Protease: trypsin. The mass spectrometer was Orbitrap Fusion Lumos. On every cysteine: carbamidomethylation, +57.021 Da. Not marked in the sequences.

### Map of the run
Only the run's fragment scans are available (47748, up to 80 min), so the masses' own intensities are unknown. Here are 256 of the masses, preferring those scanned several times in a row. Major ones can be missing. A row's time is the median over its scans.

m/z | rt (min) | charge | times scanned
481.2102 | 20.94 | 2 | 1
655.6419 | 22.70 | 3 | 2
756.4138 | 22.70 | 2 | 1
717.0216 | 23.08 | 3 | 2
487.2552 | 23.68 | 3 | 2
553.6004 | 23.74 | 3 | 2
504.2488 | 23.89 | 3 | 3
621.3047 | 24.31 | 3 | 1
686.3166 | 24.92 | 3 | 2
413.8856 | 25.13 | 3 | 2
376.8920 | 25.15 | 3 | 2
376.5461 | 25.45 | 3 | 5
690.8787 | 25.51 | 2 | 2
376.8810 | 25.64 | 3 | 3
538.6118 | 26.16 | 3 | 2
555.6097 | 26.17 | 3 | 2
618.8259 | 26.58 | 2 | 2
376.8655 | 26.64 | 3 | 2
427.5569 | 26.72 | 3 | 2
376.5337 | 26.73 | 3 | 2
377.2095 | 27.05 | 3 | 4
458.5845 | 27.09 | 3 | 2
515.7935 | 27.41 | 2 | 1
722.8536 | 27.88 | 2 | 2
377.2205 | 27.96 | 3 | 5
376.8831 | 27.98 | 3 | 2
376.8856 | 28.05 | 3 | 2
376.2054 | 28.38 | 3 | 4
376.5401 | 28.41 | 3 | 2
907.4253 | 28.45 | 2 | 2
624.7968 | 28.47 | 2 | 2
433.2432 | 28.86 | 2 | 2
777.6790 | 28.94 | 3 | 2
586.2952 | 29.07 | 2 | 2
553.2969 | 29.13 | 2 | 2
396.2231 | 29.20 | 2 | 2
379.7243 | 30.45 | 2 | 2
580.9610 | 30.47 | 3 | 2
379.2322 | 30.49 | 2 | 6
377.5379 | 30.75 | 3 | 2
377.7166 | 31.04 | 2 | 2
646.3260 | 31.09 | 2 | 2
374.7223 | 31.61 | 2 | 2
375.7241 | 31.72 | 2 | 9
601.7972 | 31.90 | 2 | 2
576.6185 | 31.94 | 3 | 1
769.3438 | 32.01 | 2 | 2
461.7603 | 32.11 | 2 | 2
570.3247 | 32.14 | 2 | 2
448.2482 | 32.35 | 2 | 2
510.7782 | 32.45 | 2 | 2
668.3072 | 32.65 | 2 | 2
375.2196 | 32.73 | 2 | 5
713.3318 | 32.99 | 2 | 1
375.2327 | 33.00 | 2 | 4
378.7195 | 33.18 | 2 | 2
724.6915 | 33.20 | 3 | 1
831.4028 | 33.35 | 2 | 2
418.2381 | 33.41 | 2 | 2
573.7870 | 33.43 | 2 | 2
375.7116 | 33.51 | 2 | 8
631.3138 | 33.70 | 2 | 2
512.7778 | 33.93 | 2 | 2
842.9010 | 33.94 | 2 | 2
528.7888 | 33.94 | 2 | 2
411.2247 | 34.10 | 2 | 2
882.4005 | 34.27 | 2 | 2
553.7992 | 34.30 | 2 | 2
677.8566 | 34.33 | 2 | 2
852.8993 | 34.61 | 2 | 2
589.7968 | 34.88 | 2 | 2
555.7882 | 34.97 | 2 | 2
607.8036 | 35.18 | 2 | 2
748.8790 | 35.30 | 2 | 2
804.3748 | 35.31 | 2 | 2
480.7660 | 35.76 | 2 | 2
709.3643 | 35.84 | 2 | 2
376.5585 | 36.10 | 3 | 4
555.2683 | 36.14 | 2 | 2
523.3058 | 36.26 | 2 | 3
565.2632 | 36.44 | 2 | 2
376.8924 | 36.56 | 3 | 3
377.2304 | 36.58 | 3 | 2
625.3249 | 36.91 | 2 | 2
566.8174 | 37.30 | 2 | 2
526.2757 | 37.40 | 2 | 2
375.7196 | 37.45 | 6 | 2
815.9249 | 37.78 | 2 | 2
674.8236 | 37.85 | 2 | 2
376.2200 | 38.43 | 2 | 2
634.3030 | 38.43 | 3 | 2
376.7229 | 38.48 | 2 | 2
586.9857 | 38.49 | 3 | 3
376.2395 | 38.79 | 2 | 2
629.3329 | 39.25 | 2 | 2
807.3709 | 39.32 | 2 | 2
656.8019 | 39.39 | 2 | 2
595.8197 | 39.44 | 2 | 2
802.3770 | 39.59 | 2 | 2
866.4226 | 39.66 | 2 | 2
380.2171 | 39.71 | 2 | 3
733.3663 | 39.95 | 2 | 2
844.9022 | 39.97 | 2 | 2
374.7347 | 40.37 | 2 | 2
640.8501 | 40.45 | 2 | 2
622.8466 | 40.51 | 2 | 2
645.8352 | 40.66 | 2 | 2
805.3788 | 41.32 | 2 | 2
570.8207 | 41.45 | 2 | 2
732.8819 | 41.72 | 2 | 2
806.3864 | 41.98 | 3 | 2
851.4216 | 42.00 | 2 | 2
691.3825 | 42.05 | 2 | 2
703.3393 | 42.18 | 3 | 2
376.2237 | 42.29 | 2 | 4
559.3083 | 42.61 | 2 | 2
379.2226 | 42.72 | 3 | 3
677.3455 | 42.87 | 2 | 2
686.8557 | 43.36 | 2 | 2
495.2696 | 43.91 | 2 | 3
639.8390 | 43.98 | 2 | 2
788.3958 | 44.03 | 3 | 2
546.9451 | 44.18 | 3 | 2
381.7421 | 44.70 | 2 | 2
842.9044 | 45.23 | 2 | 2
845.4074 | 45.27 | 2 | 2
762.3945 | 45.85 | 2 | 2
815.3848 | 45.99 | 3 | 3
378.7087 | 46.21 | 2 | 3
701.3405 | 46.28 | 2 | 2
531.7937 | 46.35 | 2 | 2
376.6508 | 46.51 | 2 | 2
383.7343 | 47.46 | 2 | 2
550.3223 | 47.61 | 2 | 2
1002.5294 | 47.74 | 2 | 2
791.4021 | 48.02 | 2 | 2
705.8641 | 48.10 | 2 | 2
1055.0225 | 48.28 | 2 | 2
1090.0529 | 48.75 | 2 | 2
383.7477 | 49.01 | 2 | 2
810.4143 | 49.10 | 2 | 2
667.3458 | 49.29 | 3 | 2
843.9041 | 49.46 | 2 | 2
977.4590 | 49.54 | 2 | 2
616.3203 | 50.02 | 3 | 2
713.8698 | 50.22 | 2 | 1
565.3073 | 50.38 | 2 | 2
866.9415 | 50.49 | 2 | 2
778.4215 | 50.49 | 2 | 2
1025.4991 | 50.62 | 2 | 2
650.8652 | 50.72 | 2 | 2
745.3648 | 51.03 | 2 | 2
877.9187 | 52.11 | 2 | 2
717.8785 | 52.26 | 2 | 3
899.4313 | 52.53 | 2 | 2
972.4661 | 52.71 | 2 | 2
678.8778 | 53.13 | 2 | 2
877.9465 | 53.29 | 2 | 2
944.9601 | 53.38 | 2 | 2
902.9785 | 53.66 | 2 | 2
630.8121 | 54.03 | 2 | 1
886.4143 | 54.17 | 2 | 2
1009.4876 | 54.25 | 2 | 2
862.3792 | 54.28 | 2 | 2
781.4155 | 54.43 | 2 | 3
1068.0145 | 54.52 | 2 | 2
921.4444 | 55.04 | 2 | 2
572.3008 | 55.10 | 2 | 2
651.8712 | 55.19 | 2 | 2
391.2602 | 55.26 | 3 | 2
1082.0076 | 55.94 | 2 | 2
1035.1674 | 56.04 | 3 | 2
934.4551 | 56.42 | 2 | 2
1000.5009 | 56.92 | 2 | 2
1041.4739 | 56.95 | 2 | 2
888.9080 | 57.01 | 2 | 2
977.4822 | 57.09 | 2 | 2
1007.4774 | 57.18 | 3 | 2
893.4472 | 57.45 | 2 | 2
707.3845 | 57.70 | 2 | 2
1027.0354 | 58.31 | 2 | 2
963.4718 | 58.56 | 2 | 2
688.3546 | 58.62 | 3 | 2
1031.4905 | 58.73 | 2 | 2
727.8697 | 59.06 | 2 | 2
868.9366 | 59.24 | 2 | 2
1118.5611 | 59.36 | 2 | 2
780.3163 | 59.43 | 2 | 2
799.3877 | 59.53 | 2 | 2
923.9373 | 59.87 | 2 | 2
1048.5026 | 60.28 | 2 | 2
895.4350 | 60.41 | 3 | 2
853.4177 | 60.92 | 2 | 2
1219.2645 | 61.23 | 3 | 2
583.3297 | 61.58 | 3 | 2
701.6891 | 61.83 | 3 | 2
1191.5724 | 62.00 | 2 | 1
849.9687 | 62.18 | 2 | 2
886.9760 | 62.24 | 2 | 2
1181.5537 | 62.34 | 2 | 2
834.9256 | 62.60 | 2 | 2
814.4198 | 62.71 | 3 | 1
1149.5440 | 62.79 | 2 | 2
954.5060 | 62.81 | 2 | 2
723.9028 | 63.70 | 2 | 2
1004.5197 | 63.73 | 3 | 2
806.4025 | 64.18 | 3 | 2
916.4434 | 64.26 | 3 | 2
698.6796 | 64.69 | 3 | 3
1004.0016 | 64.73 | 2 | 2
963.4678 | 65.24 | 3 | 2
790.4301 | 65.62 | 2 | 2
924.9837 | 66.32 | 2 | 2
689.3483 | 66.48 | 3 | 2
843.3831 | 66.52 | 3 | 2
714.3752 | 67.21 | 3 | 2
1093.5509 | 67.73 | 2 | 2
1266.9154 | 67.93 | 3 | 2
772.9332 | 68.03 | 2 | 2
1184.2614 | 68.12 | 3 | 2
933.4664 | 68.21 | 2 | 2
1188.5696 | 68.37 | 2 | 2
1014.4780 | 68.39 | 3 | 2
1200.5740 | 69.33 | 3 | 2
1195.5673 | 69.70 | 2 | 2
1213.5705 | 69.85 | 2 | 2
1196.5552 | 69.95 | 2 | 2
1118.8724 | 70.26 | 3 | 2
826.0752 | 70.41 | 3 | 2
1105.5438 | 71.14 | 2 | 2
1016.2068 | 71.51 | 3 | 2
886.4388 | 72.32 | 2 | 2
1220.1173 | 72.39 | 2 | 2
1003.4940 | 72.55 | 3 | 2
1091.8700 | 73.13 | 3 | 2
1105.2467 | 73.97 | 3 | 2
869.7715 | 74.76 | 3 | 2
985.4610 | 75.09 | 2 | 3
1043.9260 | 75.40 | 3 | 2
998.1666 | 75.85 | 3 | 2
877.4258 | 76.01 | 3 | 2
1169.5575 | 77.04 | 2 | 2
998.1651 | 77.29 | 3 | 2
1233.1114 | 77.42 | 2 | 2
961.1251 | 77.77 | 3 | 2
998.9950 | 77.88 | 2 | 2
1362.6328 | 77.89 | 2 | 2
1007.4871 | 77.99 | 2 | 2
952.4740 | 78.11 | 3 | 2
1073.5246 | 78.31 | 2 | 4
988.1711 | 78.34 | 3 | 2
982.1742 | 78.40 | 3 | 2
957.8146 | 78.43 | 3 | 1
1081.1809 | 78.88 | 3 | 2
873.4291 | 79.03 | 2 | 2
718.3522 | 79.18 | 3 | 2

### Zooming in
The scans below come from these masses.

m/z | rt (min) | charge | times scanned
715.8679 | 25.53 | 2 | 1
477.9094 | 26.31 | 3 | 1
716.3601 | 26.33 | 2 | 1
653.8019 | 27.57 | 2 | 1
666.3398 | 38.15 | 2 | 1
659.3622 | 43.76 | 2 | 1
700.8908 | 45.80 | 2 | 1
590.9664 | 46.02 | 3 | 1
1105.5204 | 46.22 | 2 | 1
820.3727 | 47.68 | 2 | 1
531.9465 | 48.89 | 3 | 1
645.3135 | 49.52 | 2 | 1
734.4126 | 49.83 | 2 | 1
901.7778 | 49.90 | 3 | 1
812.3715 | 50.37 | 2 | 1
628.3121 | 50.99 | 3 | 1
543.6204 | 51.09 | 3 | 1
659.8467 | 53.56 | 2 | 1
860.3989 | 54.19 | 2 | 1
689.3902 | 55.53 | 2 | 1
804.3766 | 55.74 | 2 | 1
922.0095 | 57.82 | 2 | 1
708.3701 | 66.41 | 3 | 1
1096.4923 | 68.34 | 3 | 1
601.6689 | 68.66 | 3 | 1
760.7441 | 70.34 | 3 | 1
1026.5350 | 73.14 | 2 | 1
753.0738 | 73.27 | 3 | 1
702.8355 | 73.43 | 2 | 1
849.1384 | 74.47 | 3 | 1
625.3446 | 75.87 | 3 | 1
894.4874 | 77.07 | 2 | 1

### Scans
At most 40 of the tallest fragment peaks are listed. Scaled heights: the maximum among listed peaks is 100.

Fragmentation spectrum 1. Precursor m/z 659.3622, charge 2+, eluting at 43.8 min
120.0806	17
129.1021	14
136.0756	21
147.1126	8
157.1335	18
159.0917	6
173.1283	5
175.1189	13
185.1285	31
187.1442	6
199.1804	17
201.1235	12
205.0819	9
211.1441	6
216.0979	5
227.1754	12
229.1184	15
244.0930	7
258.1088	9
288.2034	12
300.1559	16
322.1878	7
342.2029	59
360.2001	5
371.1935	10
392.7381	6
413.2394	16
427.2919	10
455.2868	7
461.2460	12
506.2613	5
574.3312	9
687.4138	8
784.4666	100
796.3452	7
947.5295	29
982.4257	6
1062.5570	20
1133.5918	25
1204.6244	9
Likeliest peptide: LAAN(deam)YPLLTGQR (prob. 0.99)
Ions assigned: 136.0756 = Y immonium; 157.1335 = a2; 175.1189 = y1; 185.1285 = b2; 199.1804 = internal-LL-CO; 211.1441 = internal-PL; 227.1754 = internal-LL; 258.1088 = internal-AAN(deam); 360.2001 = y3; 371.1935 = b4; 392.7381 = y7²⁺; 461.2460 = y4; 574.3312 = y5; 687.4138 = y6; 784.4666 = y7; 947.5295 = y8; 1062.5570 = y9; 1133.5918 = y10; 1204.6244 = y11

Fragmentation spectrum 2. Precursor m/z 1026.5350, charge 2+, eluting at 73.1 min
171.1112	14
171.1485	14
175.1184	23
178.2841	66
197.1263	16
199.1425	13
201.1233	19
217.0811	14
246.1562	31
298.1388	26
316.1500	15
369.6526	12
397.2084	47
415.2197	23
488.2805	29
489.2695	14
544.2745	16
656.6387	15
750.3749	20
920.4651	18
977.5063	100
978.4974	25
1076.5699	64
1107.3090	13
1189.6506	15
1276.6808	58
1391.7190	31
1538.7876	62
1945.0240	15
Likeliest peptide: unknown

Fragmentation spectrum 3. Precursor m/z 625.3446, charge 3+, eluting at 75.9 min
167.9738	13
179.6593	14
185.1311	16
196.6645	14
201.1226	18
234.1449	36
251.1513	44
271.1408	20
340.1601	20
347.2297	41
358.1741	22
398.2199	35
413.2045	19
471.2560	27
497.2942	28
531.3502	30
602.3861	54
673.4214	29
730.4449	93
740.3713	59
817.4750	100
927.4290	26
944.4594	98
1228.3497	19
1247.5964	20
Likeliest peptide: LHFVENFGLSGAAAIISK (prob. 0.99)
Ions assigned: 201.1226 = internal-LS; 234.1449 = y2; 251.1513 = b2; 271.1408 = internal-GAAA; 347.2297 = y3; 398.2199 = b3; 497.2942 = b4; 531.3502 = y5; 602.3861 = y6; 673.4214 = y7; 730.4449 = y8; 740.3713 = b6; 817.4750 = y9; 927.4290 = b8-NH3; 944.4594 = b8

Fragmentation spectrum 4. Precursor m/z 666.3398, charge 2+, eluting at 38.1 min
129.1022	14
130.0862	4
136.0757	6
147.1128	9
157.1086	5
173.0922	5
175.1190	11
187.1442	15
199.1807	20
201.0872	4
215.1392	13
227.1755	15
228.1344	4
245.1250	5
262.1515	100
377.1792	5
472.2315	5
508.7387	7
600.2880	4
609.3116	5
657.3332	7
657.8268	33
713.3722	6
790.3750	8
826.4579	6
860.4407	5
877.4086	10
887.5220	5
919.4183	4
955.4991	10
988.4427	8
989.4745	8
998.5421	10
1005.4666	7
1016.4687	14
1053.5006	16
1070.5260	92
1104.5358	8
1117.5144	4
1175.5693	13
Likeliest peptide: EIEDLLLEDSR (prob. 0.95)
Ions assigned: 157.1086 = y1-H2O; 175.1190 = y1; 199.1807 = internal-LL-CO; 215.1392 = a2; 227.1755 = internal-LL; 245.1250 = y2-NH3; 262.1515 = y2; 377.1792 = y3; 600.2880 = b5; 657.3332 = p-H2O²⁺; 657.8268 = p-NH3²⁺; 713.3722 = b6; 826.4579 = b7; 955.4991 = b8; 1070.5260 = b9

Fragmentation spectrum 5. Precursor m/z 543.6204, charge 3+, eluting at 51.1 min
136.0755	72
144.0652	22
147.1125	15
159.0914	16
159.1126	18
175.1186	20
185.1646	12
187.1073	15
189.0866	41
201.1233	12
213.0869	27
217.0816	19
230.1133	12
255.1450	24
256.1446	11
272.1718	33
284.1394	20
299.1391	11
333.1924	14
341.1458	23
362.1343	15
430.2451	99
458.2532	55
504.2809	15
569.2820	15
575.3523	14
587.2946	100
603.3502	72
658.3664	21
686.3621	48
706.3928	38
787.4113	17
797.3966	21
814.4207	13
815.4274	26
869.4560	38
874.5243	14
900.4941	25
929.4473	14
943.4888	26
Likeliest peptide: KLFDVPDQVEWPR (prob. 0.99)
Ions assigned: 159.0914 = W immonium; 175.1186 = y1; 213.0869 = internal-PD; 255.1450 = y2-NH3; 256.1446 = internal-WP-CO; 272.1718 = y2; 284.1394 = internal-WP; 341.1458 = internal-PDQ; 458.2532 = y3; 504.2809 = b4; 569.2820 = y4-H2O; 575.3523 = a5; 587.2946 = y4; 603.3502 = b5; 686.3621 = y5; 797.3966 = y6-NH3; 814.4207 = y6; 815.4274 = b7; 929.4473 = y7; 943.4888 = b8

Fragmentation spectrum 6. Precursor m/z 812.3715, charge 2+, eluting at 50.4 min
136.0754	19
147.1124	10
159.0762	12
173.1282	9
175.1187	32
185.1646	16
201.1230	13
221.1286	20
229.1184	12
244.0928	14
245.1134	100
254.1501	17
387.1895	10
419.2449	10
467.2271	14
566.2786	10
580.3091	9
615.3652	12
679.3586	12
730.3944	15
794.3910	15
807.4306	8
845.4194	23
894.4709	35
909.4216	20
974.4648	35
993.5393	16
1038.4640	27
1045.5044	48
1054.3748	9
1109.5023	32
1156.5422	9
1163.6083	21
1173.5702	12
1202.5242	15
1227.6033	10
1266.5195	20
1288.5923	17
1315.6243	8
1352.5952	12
Likeliest peptide: ASLDQAEDDIM(ox)MLR (prob. 0.95)
Ions assigned: 159.0762 = b2; 175.1187 = y1; 254.1501 = b3-H2O; 387.1895 = b4; 419.2449 = y3; 566.2786 = y4; 615.3652 = y5-CH4SO; 679.3586 = y5; 730.3944 = y6-CH4SO; 794.3910 = y6; 845.4194 = y7-CH4SO; 909.4216 = y7; 974.4648 = y8-CH4SO; 1038.4640 = y8; 1045.5044 = y9-CH4SO; 1109.5023 = y9; 1288.5923 = y11-CH4SO; 1352.5952 = y11

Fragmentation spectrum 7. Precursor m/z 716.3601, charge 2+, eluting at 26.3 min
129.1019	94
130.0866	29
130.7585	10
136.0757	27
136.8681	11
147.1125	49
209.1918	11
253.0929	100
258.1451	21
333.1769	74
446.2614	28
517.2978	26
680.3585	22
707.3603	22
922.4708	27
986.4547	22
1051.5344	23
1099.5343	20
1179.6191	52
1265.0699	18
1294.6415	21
Likeliest peptide: HN(deam)KEEIYAIGEK (prob. 0.98)
Ions assigned: 129.1019 = y1-H2O; 130.0866 = y1-NH3; 136.0757 = Y immonium; 147.1125 = y1; 253.0929 = b2; 258.1451 = y2-H2O; 333.1769 = y3; 446.2614 = y4; 517.2978 = y5; 680.3585 = y6; 707.3603 = p-H2O²⁺; 922.4708 = y8; 986.4547 = b8; 1051.5344 = y9; 1099.5343 = b9; 1179.6191 = y10; 1294.6415 = y11

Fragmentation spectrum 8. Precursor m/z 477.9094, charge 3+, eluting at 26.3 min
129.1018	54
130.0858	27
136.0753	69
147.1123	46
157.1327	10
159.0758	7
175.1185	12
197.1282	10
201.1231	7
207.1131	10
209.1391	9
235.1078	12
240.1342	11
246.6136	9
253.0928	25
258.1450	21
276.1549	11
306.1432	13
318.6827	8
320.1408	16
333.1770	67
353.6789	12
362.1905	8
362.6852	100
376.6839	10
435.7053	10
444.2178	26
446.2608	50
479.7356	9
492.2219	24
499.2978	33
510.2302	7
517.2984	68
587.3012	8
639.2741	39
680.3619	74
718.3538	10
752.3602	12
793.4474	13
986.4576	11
Same neutral mass as scan 7, at another charge and at about the same time. Shared peaks include scan 7's b2, b8, y1, y3, y4, y5 and y6.
Likeliest peptide: HN(deam)KEEIYAIGEK (prob. 0.98)
Ions assigned: 129.1018 = y1-H2O; 130.0858 = y1-NH3; 136.0753 = Y immonium; 147.1123 = y1; 207.1131 = internal-YA-CO; 235.1078 = internal-YA; 246.6136 = b4-H2O²⁺; 253.0928 = b2; 258.1450 = y2-H2O; 276.1549 = y2; 320.1408 = b5²⁺; 333.1770 = y3; 376.6839 = b6²⁺; 446.2608 = y4; 492.2219 = b4-H2O; 510.2302 = b4; 517.2984 = y5; 639.2741 = b5; 680.3619 = y6; 752.3602 = b6; 793.4474 = y7; 986.4576 = b8

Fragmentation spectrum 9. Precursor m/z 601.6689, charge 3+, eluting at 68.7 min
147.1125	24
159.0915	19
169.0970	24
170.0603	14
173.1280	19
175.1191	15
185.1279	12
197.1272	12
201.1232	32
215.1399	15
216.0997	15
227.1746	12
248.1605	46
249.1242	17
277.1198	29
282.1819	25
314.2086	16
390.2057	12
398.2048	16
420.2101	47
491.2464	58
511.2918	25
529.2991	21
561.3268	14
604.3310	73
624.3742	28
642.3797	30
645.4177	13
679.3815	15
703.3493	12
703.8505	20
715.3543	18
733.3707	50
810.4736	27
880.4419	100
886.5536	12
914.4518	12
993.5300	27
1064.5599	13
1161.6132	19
Likeliest peptide: LSQSLLPAIFELAGDTK (prob. 0.99)
Ions assigned: 147.1125 = y1; 169.0970 = internal-PA; 173.1280 = a2; 185.1279 = internal-AI; 201.1232 = b2; 216.0997 = internal-SQ; 227.1746 = internal-LL; 248.1605 = y2; 249.1242 = internal-FE-CO; 277.1198 = internal-FE; 282.1819 = internal-LPA; 314.2086 = internal-SLL; 390.2057 = internal-IFE; 398.2048 = b4-H2O; 420.2101 = y4; 491.2464 = y5; 511.2918 = b5-H2O; 529.2991 = b5; 604.3310 = y6; 624.3742 = b6-H2O; 642.3797 = b6; 715.3543 = y7-H2O; 733.3707 = y7; 810.4736 = b8; 880.4419 = y8; 993.5300 = y9; 1064.5599 = y10; 1161.6132 = y11

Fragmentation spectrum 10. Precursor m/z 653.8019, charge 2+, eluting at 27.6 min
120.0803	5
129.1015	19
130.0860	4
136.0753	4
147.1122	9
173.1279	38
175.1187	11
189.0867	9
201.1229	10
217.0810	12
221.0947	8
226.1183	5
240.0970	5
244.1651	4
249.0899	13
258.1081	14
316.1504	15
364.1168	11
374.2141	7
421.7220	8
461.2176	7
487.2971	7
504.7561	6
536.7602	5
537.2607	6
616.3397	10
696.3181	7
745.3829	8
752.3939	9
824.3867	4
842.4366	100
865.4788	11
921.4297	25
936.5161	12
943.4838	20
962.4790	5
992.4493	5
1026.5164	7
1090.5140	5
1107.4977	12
Likeliest peptide: SEM(ox)TPEELAQR (prob. 0.99)
Ions assigned: 175.1187 = y1; 189.0867 = a2; 217.0810 = b2; 221.0947 = internal-M(ox)T-CO; 249.0899 = internal-M(ox)T; 364.1168 = b3; 374.2141 = y3; 421.7220 = y7²⁺; 487.2971 = y4; 536.7602 = y9-H2O²⁺; 537.2607 = y9-H2O²⁺ M+1; 616.3397 = y5; 745.3829 = y6; 842.4366 = y7; 943.4838 = y8; 1026.5164 = y9-CH4SO; 1090.5140 = y9

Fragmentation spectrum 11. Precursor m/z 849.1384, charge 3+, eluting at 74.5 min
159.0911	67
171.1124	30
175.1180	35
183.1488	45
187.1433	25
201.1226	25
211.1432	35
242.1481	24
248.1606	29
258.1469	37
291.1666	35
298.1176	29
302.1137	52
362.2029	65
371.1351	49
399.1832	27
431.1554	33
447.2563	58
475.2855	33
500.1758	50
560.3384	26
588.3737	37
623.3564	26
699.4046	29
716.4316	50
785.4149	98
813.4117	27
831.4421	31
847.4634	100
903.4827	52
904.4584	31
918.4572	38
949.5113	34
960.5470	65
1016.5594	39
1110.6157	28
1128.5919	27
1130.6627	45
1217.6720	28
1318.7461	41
Likeliest peptide: GTLM(ox)ELGISPIVTSGLIMQLLAGSK (prob. 0.99)
Ions assigned: 242.1481 = internal-LAG; 258.1469 = internal-GIS; 291.1666 = y3; 362.2029 = y4; 475.2855 = y5; 588.3737 = y6; 699.4046 = y7-NH3; 716.4316 = y7; 813.4117 = b8-H2O; 831.4421 = b8; 847.4634 = y8; 918.4572 = b9; 960.5470 = y9; 1128.5919 = b11; 1130.6627 = y11; 1217.6720 = y12; 1318.7461 = y13

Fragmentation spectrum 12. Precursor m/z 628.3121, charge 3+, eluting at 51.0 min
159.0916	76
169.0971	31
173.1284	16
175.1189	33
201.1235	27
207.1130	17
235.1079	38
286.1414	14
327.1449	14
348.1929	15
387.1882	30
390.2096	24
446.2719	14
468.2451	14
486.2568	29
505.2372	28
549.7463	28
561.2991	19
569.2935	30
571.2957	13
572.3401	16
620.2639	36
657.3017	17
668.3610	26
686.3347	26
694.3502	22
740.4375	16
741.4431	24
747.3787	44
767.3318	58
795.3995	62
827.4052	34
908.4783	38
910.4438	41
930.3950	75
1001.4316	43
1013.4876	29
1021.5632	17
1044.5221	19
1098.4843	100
Likeliest peptide: VTDAVVTVPAYFN(deam)DSQR (prob. 0.99)
Ions assigned: 169.0971 = internal-PA; 173.1284 = a2; 175.1189 = y1; 201.1235 = b2; 207.1130 = internal-AY-CO; 235.1079 = internal-AY; 286.1414 = internal-DAV; 387.1882 = b4; 390.2096 = y3; 468.2451 = b5-H2O; 486.2568 = b5; 505.2372 = y4; 549.7463 = y9²⁺; 620.2639 = y5; 668.3610 = b7-H2O; 767.3318 = y6; 930.3950 = y7; 1001.4316 = y8; 1098.4843 = y9

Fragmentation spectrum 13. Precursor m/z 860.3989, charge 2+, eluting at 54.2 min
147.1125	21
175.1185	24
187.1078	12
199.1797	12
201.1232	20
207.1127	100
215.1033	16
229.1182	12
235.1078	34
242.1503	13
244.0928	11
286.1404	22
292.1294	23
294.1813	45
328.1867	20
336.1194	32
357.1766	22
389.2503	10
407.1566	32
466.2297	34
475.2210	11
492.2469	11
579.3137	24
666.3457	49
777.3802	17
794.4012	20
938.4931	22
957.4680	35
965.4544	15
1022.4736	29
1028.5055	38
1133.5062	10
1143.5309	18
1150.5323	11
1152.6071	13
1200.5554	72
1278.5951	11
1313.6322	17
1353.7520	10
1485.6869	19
Likeliest peptide: AYGN(deam)LGN(deam)AYQSLGDFK (prob. 0.99)
Ions assigned: 147.1125 = y1; 201.1232 = internal-SL; 207.1127 = a2; 229.1182 = internal-N(deam)L; 235.1078 = b2; 244.0928 = internal-GN(deam)A; 286.1404 = internal-GN(deam)L; 292.1294 = b3; 294.1813 = y2; 336.1194 = internal-YGN(deam); 357.1766 = internal-LGN(deam)A; 407.1566 = b4; 466.2297 = y4; 492.2469 = internal-YQSL; 579.3137 = y5; 666.3457 = y6; 777.3802 = y7-NH3; 794.4012 = y7; 957.4680 = y8; 1028.5055 = y9; 1143.5309 = y10; 1200.5554 = y11; 1313.6322 = y12; 1485.6869 = y14

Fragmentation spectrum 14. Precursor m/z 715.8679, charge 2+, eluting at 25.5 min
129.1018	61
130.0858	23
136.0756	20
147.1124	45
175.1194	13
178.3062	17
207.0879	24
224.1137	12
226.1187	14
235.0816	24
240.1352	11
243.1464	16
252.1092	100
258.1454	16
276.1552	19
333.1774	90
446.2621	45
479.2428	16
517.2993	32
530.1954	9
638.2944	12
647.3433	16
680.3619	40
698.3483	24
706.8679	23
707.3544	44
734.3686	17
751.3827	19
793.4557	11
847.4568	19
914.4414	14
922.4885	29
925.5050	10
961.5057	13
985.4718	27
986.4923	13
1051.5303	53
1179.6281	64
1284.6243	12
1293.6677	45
Compared with scan 7, this peptide measures about 0.98 Da lighter. Shared peaks include scan 7's y1, y3, y4, y5, y6, y8, y9 and y10. Shifted by that mass: that scan's b2 to 252.1092, b8 to 985.4718, y11 to 1293.6677.
Likeliest peptide: HNKEEIYAIGEK (prob. 0.99)
Ions assigned: 129.1018 = y1-H2O; 130.0858 = y1-NH3; 136.0756 = Y immonium; 147.1124 = y1; 224.1137 = a2; 235.0816 = b2-NH3; 243.1464 = internal-NK; 252.1092 = b2; 258.1454 = y2-H2O; 276.1552 = y2; 333.1774 = y3; 446.2621 = y4; 517.2993 = y5; 638.2944 = b5; 647.3433 = y11²⁺; 680.3619 = y6; 706.8679 = p-H2O²⁺; 707.3544 = p-NH3²⁺; 751.3827 = b6; 793.4557 = y7; 914.4414 = b7; 922.4885 = y8; 985.4718 = b8; 1051.5303 = y9; 1179.6281 = y10; 1284.6243 = b11; 1293.6677 = y11

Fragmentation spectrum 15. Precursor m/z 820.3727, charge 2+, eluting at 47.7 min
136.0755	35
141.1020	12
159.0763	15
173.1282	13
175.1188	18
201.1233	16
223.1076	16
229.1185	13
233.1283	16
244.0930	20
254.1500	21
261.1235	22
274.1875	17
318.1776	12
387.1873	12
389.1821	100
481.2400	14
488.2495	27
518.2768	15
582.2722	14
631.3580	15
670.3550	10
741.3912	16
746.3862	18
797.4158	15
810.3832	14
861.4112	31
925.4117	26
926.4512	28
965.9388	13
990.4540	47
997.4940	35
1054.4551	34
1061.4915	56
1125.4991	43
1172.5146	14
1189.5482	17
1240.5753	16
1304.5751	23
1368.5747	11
Against scan 6, the neutral mass is about 16.00 Da heavier. Shared peaks include scan 6's b2, b4 and y1. Shifted by that mass: that scan's y4 to 582.2722, y6 to 810.3832, y7 to 925.4117, y8 to 1054.4551, y9 to 1125.4991.
Likeliest peptide: ASLDQAEDDIM(ox)M(ox)LR (prob. 0.99)
Ions assigned: 159.0763 = b2; 175.1188 = y1; 254.1500 = b3-H2O; 387.1873 = b4; 518.2768 = y4-CH4SO; 582.2722 = y4; 631.3580 = y5-CH4SO; 746.3862 = y6-CH4SO; 810.3832 = y6; 861.4112 = y7-CH4SO; 925.4117 = y7; 990.4540 = y8-CH4SO; 1054.4551 = y8; 1061.4915 = y9-CH4SO; 1125.4991 = y9; 1189.5482 = y10-CH4SO; 1304.5751 = y11-CH4SO; 1368.5747 = y11

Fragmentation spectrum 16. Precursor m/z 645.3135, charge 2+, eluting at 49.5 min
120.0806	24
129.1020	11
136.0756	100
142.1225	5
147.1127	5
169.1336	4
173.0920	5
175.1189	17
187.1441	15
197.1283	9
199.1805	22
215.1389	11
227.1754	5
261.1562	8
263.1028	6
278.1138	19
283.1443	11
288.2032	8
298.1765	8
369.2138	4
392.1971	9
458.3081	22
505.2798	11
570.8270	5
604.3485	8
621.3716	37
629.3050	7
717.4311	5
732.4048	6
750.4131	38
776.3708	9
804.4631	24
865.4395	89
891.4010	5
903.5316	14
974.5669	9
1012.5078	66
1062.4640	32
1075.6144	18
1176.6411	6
Likeliest peptide: GGYFDEYGIIR (prob. 0.99)
Ions assigned: 120.0806 = F immonium; 136.0756 = Y immonium; 175.1189 = y1; 199.1805 = internal-II-CO; 227.1754 = internal-II; 263.1028 = internal-FD; 278.1138 = b3; 288.2032 = y2; 458.3081 = y4; 604.3485 = y5-NH3; 621.3716 = y5; 732.4048 = y6-H2O; 750.4131 = y6; 865.4395 = y7; 1012.5078 = y8

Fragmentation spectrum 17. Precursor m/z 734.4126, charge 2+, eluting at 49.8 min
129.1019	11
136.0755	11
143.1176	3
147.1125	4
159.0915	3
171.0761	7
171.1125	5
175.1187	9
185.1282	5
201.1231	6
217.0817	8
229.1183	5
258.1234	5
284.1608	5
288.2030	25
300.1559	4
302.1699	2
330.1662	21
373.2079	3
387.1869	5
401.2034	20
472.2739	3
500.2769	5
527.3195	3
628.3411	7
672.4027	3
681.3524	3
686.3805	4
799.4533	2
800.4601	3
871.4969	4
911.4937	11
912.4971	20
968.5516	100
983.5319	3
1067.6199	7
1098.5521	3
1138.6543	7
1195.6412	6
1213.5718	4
Likeliest peptide: TN(deam)IAVPAQGIVDIR (prob. 0.98)
Ions assigned: 143.1176 = internal-AV-CO; 171.1125 = internal-AV; 175.1187 = y1; 185.1282 = internal-IA; 201.1231 = internal-N(deam)I-CO; 217.0817 = b2; 229.1183 = internal-N(deam)I; 288.2030 = y2; 300.1559 = internal-N(deam)IA; 302.1699 = a3; 330.1662 = b3; 373.2079 = a4; 401.2034 = b4; 672.4027 = y6; 800.4601 = y7; 871.4969 = y8; 968.5516 = y9; 1067.6199 = y10; 1138.6543 = y11

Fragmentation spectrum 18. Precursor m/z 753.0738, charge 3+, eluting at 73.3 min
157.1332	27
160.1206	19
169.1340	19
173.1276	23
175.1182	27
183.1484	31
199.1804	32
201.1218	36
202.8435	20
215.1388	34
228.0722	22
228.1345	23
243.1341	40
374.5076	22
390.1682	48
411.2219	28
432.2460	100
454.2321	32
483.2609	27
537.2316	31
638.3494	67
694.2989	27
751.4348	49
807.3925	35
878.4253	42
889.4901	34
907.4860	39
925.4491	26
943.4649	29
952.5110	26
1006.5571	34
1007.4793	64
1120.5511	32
Likeliest peptide: NPEILAISSVLLEALM(ox)DPSTK (prob. 0.90)
Ions assigned: 173.1276 = internal-IS-CO; 201.1218 = internal-IS; 215.1388 = internal-EI-CO; 243.1341 = internal-EI; 432.2460 = y4; 454.2321 = b4; 638.3494 = b6; 694.2989 = y6; 751.4348 = b7; 807.3925 = y7; 878.4253 = y8; 907.4860 = b9-H2O; 1006.5571 = b10-H2O; 1007.4793 = y9; 1120.5511 = y10

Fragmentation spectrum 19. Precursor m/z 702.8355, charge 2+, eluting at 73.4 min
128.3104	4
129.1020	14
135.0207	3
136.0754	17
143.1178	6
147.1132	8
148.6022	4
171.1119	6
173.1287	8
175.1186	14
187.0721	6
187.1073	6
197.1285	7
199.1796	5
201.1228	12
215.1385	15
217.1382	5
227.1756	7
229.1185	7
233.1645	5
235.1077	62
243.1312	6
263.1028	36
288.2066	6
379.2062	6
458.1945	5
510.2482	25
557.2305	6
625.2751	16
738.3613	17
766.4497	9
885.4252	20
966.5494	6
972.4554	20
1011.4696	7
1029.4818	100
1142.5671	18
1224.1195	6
Likeliest peptide: DFIGSFIDMFGR (prob. 0.99)
Ions assigned: 143.1178 = internal-IG-CO; 171.1119 = internal-IG; 175.1186 = y1; 201.1228 = internal-ID-CO; 229.1185 = internal-ID; 235.1077 = a2; 263.1028 = b2; 379.2062 = y3; 510.2482 = y4; 625.2751 = y5; 738.3613 = y6; 885.4252 = y7; 972.4554 = y8; 1011.4696 = y9-H2O; 1029.4818 = y9; 1142.5671 = y10

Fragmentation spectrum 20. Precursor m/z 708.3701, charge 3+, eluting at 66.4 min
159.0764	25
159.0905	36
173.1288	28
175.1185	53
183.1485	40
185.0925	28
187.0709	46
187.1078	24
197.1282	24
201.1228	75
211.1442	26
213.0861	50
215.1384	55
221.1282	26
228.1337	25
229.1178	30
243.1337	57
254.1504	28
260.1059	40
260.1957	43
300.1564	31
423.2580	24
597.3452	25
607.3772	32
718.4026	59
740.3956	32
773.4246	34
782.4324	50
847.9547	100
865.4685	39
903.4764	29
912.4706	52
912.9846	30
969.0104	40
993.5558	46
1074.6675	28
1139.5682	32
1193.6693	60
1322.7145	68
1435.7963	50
Likeliest peptide: ADLEMQIESLKEELAYLK (prob. 0.99)
Ions assigned: 159.0764 = a2; 173.1288 = internal-SL-CO; 187.0709 = b2; 201.1228 = internal-SL; 215.1384 = internal-LE-CO; 229.1178 = internal-DL; 243.1337 = internal-LE; 260.1059 = internal-MQ; 260.1957 = y2; 300.1564 = b3; 423.2580 = y3; 597.3452 = y10²⁺; 607.3772 = y5; 718.4026 = y12²⁺; 773.4246 = y13-H2O²⁺; 782.4324 = y13²⁺; 847.9547 = y14²⁺; 865.4685 = y7; 903.4764 = y15-H2O²⁺; 912.4706 = y15²⁺; 969.0104 = y16²⁺; 993.5558 = y8; 1193.6693 = y10; 1322.7145 = y11; 1435.7963 = y12

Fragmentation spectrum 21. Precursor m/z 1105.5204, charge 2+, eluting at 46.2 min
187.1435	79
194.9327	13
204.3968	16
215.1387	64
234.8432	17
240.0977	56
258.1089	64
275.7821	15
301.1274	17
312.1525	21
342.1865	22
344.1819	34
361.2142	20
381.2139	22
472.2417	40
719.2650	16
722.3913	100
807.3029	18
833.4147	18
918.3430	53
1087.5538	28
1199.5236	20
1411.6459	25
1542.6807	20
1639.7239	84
Likeliest peptide: TIEQVPMGGTDCAQPMLYAK (prob. 0.90)
Ions assigned: 187.1435 = a2; 215.1387 = b2; 240.0977 = internal-EQ-H2O; 258.1089 = internal-EQ; 342.1865 = internal-PML; 344.1819 = b3; 381.2139 = y3; 472.2417 = b4; 722.3913 = y6; 833.4147 = y7-NH3; 1411.6459 = y13; 1542.6807 = y14; 1639.7239 = y15

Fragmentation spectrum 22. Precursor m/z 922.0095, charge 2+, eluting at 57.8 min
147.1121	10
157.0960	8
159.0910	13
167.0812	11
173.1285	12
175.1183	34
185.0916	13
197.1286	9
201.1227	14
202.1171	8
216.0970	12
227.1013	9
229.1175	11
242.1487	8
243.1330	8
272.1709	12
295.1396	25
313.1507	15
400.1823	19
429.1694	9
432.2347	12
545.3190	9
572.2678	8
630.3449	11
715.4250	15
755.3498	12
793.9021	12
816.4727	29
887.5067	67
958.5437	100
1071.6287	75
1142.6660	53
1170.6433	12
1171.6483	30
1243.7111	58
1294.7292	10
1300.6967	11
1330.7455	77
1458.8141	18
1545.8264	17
Likeliest peptide: LSPSQSTALAATGLIWAR (prob. 0.99)
Ions assigned: 157.0960 = internal-SP-CO; 159.0910 = W immonium; 167.0812 = internal-SP-H2O; 173.1285 = a2; 175.1183 = y1; 185.0916 = internal-SP; 201.1227 = b2; 216.0970 = internal-SQ; 295.1396 = internal-PSQ-H2O; 313.1507 = internal-PSQ; 400.1823 = internal-SPSQ; 432.2347 = y3; 545.3190 = y4; 572.2678 = internal-PSQSTA; 715.4250 = y6; 755.3498 = b8-NH3; 816.4727 = y7; 887.5067 = y8; 958.5437 = y9; 1071.6287 = y10; 1142.6660 = y11; 1243.7111 = y12; 1330.7455 = y13; 1458.8141 = y14; 1545.8264 = y15

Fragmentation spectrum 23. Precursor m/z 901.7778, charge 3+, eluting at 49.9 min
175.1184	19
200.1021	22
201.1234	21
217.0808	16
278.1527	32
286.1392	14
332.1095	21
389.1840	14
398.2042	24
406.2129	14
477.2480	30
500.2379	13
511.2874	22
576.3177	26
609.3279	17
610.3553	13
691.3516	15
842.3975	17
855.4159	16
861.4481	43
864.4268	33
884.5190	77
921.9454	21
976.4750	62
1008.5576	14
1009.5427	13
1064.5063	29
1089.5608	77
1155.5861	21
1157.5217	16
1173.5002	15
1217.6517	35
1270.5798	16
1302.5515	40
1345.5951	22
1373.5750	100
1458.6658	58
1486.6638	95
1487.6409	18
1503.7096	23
Likeliest peptide: TDDEAVQREEEAIKLDGLN(deam)VAQMK (prob. 0.99)
Ions assigned: 200.1021 = internal-AQ; 217.0808 = b2; 278.1527 = y2; 286.1392 = internal-LDG; 332.1095 = b3; 389.1840 = y3-NH3; 406.2129 = y3; 477.2480 = y4; 576.3177 = y5; 609.3279 = y11²⁺; 691.3516 = y6; 855.4159 = b15-H2O²⁺; 861.4481 = y8; 864.4268 = b15²⁺; 921.9454 = b16²⁺; 976.4750 = y9; 1064.5063 = b19²⁺; 1089.5608 = y10; 1173.5002 = b10; 1217.6517 = y11; 1270.5798 = b23-NH3²⁺; 1302.5515 = b11; 1373.5750 = b12; 1458.6658 = a13; 1486.6638 = b13

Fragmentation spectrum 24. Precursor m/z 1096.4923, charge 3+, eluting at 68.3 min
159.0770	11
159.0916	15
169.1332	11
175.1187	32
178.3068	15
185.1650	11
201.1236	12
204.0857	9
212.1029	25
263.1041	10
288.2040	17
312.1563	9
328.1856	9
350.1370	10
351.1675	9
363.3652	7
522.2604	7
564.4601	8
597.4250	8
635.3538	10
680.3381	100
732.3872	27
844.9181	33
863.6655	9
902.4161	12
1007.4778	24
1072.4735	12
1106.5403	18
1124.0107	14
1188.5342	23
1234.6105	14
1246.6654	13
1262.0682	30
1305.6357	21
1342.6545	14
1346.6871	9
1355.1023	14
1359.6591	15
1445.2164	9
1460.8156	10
Likeliest peptide: ASAFNSWFENAEEDLTDPVRCN(deam)SVEEIR isolated at M+1 (prob. 0.85); else ASAFN(deam)SWFENAEEDLTDPVRCN(deam)SVEEIR (prob. 0.05)
Ions assigned (top candidate): 159.0770 = b2; 159.0916 = W immonium; 175.1187 = y1; 212.1029 = b3-H2O; 288.2040 = y2; 312.1563 = internal-DPV; 680.3381 = y11²⁺; 732.3872 = y6; 844.9181 = y14²⁺; 1072.4735 = y27³⁺; 1124.0107 = y19²⁺; 1188.5342 = y20²⁺; 1262.0682 = y21²⁺; 1342.6545 = y11-NH3; 1355.1023 = y22²⁺; 1359.6591 = y11

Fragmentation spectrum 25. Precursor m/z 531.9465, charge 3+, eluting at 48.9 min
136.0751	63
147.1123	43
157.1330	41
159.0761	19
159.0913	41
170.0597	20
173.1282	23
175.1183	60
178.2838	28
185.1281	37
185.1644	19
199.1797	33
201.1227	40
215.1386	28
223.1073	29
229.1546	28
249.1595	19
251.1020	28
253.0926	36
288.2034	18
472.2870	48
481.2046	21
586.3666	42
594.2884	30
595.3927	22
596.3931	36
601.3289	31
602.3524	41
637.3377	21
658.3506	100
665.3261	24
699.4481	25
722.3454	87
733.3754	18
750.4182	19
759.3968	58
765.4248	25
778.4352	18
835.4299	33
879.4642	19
Likeliest peptide: DHIN(deam)LAGLTGESPLR (prob. 0.95)
Ions assigned: 175.1183 = y1; 253.0926 = b2; 288.2034 = y2; 472.2870 = y4; 481.2046 = b4; 594.2884 = b5; 601.3289 = y5; 658.3506 = y6; 665.3261 = b6; 722.3454 = b7; 759.3968 = y7; 835.4299 = b8

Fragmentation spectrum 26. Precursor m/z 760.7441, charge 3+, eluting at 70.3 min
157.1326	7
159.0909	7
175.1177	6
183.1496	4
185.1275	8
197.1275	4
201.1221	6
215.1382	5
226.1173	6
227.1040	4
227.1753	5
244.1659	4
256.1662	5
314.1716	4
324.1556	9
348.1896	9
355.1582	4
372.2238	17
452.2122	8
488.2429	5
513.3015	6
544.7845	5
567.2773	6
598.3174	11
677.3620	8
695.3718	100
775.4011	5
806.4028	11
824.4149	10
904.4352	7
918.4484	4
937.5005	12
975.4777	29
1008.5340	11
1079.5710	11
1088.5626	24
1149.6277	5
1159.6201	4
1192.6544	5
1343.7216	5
Likeliest peptide: GLKN(deam)VFDEAILAALEPPEQPK (prob. 0.90)
Ions assigned: 157.1326 = internal-AI-CO; 185.1275 = internal-AI; 226.1173 = internal-QP; 227.1040 = internal-EP; 227.1753 = internal-IL; 244.1659 = y2; 256.1662 = internal-LAA; 314.1716 = internal-EAI; 324.1556 = internal-EPP; 348.1896 = y6²⁺; 355.1582 = internal-PEQ; 372.2238 = y3; 452.2122 = internal-PPEQ; 488.2429 = b9²⁺; 513.3015 = b5; 544.7845 = b10²⁺; 598.3174 = y5; 677.3620 = y6-H2O; 695.3718 = y6; 775.4011 = b7; 806.4028 = y7-H2O; 824.4149 = y7; 904.4352 = b8; 937.5005 = y8; 975.4777 = b9; 1008.5340 = y9; 1079.5710 = y10; 1088.5626 = b10; 1192.6544 = y11; 1343.7216 = b13

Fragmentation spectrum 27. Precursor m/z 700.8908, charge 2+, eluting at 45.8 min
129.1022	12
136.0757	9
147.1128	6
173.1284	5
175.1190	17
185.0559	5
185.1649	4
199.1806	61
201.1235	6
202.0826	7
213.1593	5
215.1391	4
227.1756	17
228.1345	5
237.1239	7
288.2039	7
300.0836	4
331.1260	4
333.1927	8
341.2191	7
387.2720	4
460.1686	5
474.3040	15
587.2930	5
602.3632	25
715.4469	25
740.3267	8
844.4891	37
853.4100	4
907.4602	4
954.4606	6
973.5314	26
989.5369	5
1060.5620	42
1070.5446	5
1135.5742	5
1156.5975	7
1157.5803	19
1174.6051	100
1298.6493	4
Likeliest peptide: LINSEEIQSVIR (prob. 0.99)
Ions assigned: 175.1190 = y1; 185.1649 = internal-VI-CO; 199.1806 = a2; 202.0826 = internal-NS; 213.1593 = internal-VI; 227.1756 = b2; 228.1345 = internal-IN; 288.2039 = y2; 331.1260 = internal-NSE; 341.2191 = b3; 387.2720 = y3; 460.1686 = internal-NSEE; 474.3040 = y4; 602.3632 = y5; 715.4469 = y6; 844.4891 = y7; 973.5314 = y8; 1060.5620 = y9; 1156.5975 = y10-H2O; 1157.5803 = y10-NH3; 1174.6051 = y10

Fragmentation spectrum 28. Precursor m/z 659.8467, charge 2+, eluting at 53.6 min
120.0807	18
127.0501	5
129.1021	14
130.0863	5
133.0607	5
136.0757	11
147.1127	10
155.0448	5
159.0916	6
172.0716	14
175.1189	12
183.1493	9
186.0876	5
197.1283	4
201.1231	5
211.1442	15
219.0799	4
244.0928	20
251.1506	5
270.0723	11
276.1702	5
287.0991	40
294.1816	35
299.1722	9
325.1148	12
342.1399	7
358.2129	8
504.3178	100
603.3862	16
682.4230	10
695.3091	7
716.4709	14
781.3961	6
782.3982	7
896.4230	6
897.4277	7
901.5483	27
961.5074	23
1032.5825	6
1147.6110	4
Likeliest peptide: DQLPFAVIGSDR isolated at M+1 (prob. 0.55); else something else (prob. 0.45)
Ions assigned: 120.0807 = F immonium; 175.1189 = y1; 244.0928 = b2; 961.5074 = y9

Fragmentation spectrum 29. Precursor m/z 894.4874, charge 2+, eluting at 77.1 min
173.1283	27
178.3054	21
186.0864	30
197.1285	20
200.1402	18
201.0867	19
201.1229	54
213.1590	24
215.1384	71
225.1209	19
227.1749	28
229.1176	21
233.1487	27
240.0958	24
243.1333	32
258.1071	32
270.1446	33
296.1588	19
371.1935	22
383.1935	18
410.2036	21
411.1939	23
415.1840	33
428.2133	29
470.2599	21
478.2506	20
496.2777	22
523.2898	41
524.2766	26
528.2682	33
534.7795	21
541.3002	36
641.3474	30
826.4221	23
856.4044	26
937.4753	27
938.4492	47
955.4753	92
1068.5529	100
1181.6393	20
Likeliest peptide: ELANIAEDVIIVTSSLT (prob. 0.99)
Ions assigned: 173.1283 = internal-VT-CO; 186.0864 = internal-AN; 201.0867 = internal-AE; 201.1229 = internal-VT; 213.1590 = internal-VI; 215.1384 = a2; 225.1209 = b2-H2O; 227.1749 = internal-II; 233.1487 = y2; 243.1333 = b2; 296.1588 = b3-H2O; 410.2036 = b4-H2O; 415.1840 = internal-AEDV; 428.2133 = b4; 523.2898 = b5-H2O; 524.2766 = b5-NH3; 541.3002 = b5; 856.4044 = b8; 938.4492 = b9-NH3; 955.4753 = b9; 1068.5529 = b10; 1181.6393 = b11

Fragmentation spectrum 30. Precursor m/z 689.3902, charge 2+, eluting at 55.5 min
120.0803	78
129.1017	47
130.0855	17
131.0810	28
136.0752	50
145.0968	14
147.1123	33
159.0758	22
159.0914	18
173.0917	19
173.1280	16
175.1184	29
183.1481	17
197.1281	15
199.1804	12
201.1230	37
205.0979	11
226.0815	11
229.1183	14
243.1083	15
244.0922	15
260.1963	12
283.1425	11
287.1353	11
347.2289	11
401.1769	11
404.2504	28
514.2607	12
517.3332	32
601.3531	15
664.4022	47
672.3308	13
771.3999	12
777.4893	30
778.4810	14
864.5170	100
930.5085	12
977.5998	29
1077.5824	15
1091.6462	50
Likeliest peptide: SAQNLSIFLGSLK (prob. 0.99)
Ions assigned: 120.0803 = F immonium; 129.1017 = y1-H2O; 130.0855 = y1-NH3; 131.0810 = a2; 147.1123 = y1; 159.0758 = b2; 173.1280 = internal-LS-CO; 201.1230 = internal-LS; 243.1083 = internal-QN; 260.1963 = y2; 287.1353 = b3; 347.2289 = y3; 401.1769 = b4; 404.2504 = y4; 514.2607 = b5; 517.3332 = y5; 601.3531 = y11-H2O²⁺; 664.4022 = y6; 777.4893 = y7; 864.5170 = y8; 977.5998 = y9; 1091.6462 = y10

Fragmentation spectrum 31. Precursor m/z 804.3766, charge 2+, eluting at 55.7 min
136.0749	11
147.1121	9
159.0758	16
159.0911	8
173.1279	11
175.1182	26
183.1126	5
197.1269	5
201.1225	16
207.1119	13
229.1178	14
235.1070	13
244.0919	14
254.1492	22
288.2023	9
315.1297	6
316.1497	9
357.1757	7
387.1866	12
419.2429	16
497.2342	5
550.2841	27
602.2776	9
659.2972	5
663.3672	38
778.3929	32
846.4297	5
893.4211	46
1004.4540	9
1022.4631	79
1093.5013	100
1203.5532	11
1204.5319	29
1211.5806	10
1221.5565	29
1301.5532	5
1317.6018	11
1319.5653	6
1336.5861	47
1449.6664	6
Compared with scan 6, this peptide measures about 15.99 Da lighter. The peaks in common include scan 6's b2, b4, y1 and y3. Moved by the same mass: scan 6's y4 to 550.2841, y5 to 663.3672, y6 to 778.3929, y7 to 893.4211, y8 to 1022.4631.
Likeliest peptide: ASLDQAEDDIMMLR (prob. 0.99)
Ions assigned: 159.0758 = b2; 173.1279 = internal-SL-CO; 175.1182 = y1; 183.1126 = internal-SL-H2O; 201.1225 = internal-SL; 229.1178 = internal-LD; 244.0919 = internal-DQ; 254.1492 = b3-H2O; 288.2023 = y2; 315.1297 = internal-DQA; 316.1497 = internal-SLD; 357.1757 = internal-LDQ; 387.1866 = b4; 419.2429 = y3; 497.2342 = b5-H2O; 550.2841 = y4; 602.2776 = y10-H2O²⁺; 663.3672 = y5; 778.3929 = y6; 893.4211 = y7; 1004.4540 = y8-H2O; 1022.4631 = y8; 1093.5013 = y9; 1203.5532 = y10-H2O; 1204.5319 = y10-NH3; 1221.5565 = y10; 1319.5653 = y11-NH3; 1336.5861 = y11; 1449.6664 = y12

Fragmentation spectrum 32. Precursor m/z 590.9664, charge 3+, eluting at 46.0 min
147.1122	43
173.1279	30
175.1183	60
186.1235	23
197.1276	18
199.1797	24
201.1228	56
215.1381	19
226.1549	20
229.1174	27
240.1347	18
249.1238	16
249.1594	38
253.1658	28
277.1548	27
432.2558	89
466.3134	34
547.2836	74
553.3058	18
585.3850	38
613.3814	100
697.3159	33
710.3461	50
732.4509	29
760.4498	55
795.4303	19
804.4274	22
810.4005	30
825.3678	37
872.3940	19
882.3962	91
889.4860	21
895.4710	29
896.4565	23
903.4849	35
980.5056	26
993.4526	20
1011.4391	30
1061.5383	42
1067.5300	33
Likeliest peptide: IRPVFFEGDYDGSIR (prob. 0.99)
Ions assigned: 173.1279 = internal-SI-CO; 175.1183 = y1; 197.1276 = internal-PV; 201.1228 = internal-SI; 253.1658 = b2-NH3; 432.2558 = y4; 466.3134 = b4; 547.2836 = y5; 585.3850 = a5; 613.3814 = b5; 710.3461 = y6; 732.4509 = a6; 760.4498 = b6; 825.3678 = y7; 882.3962 = y8; 889.4860 = b7; 1011.4391 = y9; 1061.5383 = b9

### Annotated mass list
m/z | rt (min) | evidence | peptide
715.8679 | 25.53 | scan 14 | HNKEEIYAIGEK
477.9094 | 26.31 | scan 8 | HN(deam)KEEIYAIGEK
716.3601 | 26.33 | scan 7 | HN(deam)KEEIYAIGEK
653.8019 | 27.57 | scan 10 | SEM(ox)TPEELAQR
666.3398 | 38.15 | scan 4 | EIEDLLLEDSR
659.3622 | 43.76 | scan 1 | LAAN(deam)YPLLTGQR
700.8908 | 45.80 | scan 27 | LINSEEIQSVIR
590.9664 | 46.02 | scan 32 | IRPVFFEGDYDGSIR
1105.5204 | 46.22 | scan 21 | TIEQVPMGGTDCAQPMLYAK
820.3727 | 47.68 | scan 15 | ASLDQAEDDIM(ox)M(ox)LR
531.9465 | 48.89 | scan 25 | DHIN(deam)LAGLTGESPLR
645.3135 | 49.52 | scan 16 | GGYFDEYGIIR
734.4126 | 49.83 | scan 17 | TN(deam)IAVPAQGIVDIR
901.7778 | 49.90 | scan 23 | TDDEAVQREEEAIKLDGLN(deam)VAQMK
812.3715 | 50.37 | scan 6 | ASLDQAEDDIM(ox)MLR
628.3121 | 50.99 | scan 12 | VTDAVVTVPAYFN(deam)DSQR
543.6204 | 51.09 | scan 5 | KLFDVPDQVEWPR
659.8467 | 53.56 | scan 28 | DQLPFAVIGSDR isolated at M+1 (uncertain)
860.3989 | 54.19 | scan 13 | AYGN(deam)LGN(deam)AYQSLGDFK
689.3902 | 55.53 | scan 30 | SAQNLSIFLGSLK
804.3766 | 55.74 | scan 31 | ASLDQAEDDIMMLR
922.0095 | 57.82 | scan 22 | LSPSQSTALAATGLIWAR
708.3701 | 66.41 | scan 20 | ADLEMQIESLKEELAYLK
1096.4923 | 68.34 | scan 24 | ASAFNSWFENAEEDLTDPVRCN(deam)SVEEIR isolated at M+1
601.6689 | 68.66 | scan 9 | LSQSLLPAIFELAGDTK
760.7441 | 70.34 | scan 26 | GLKN(deam)VFDEAILAALEPPEQPK
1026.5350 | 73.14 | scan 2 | unassigned
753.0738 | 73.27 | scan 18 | NPEILAISSVLLEALM(ox)DPSTK
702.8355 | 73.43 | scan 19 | DFIGSFIDMFGR
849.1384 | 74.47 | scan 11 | GTLM(ox)ELGISPIVTSGLIMQLLAGSK
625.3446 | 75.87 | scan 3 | LHFVENFGLSGAAAIISK
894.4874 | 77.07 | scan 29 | ELANIAEDVIIVTSSLT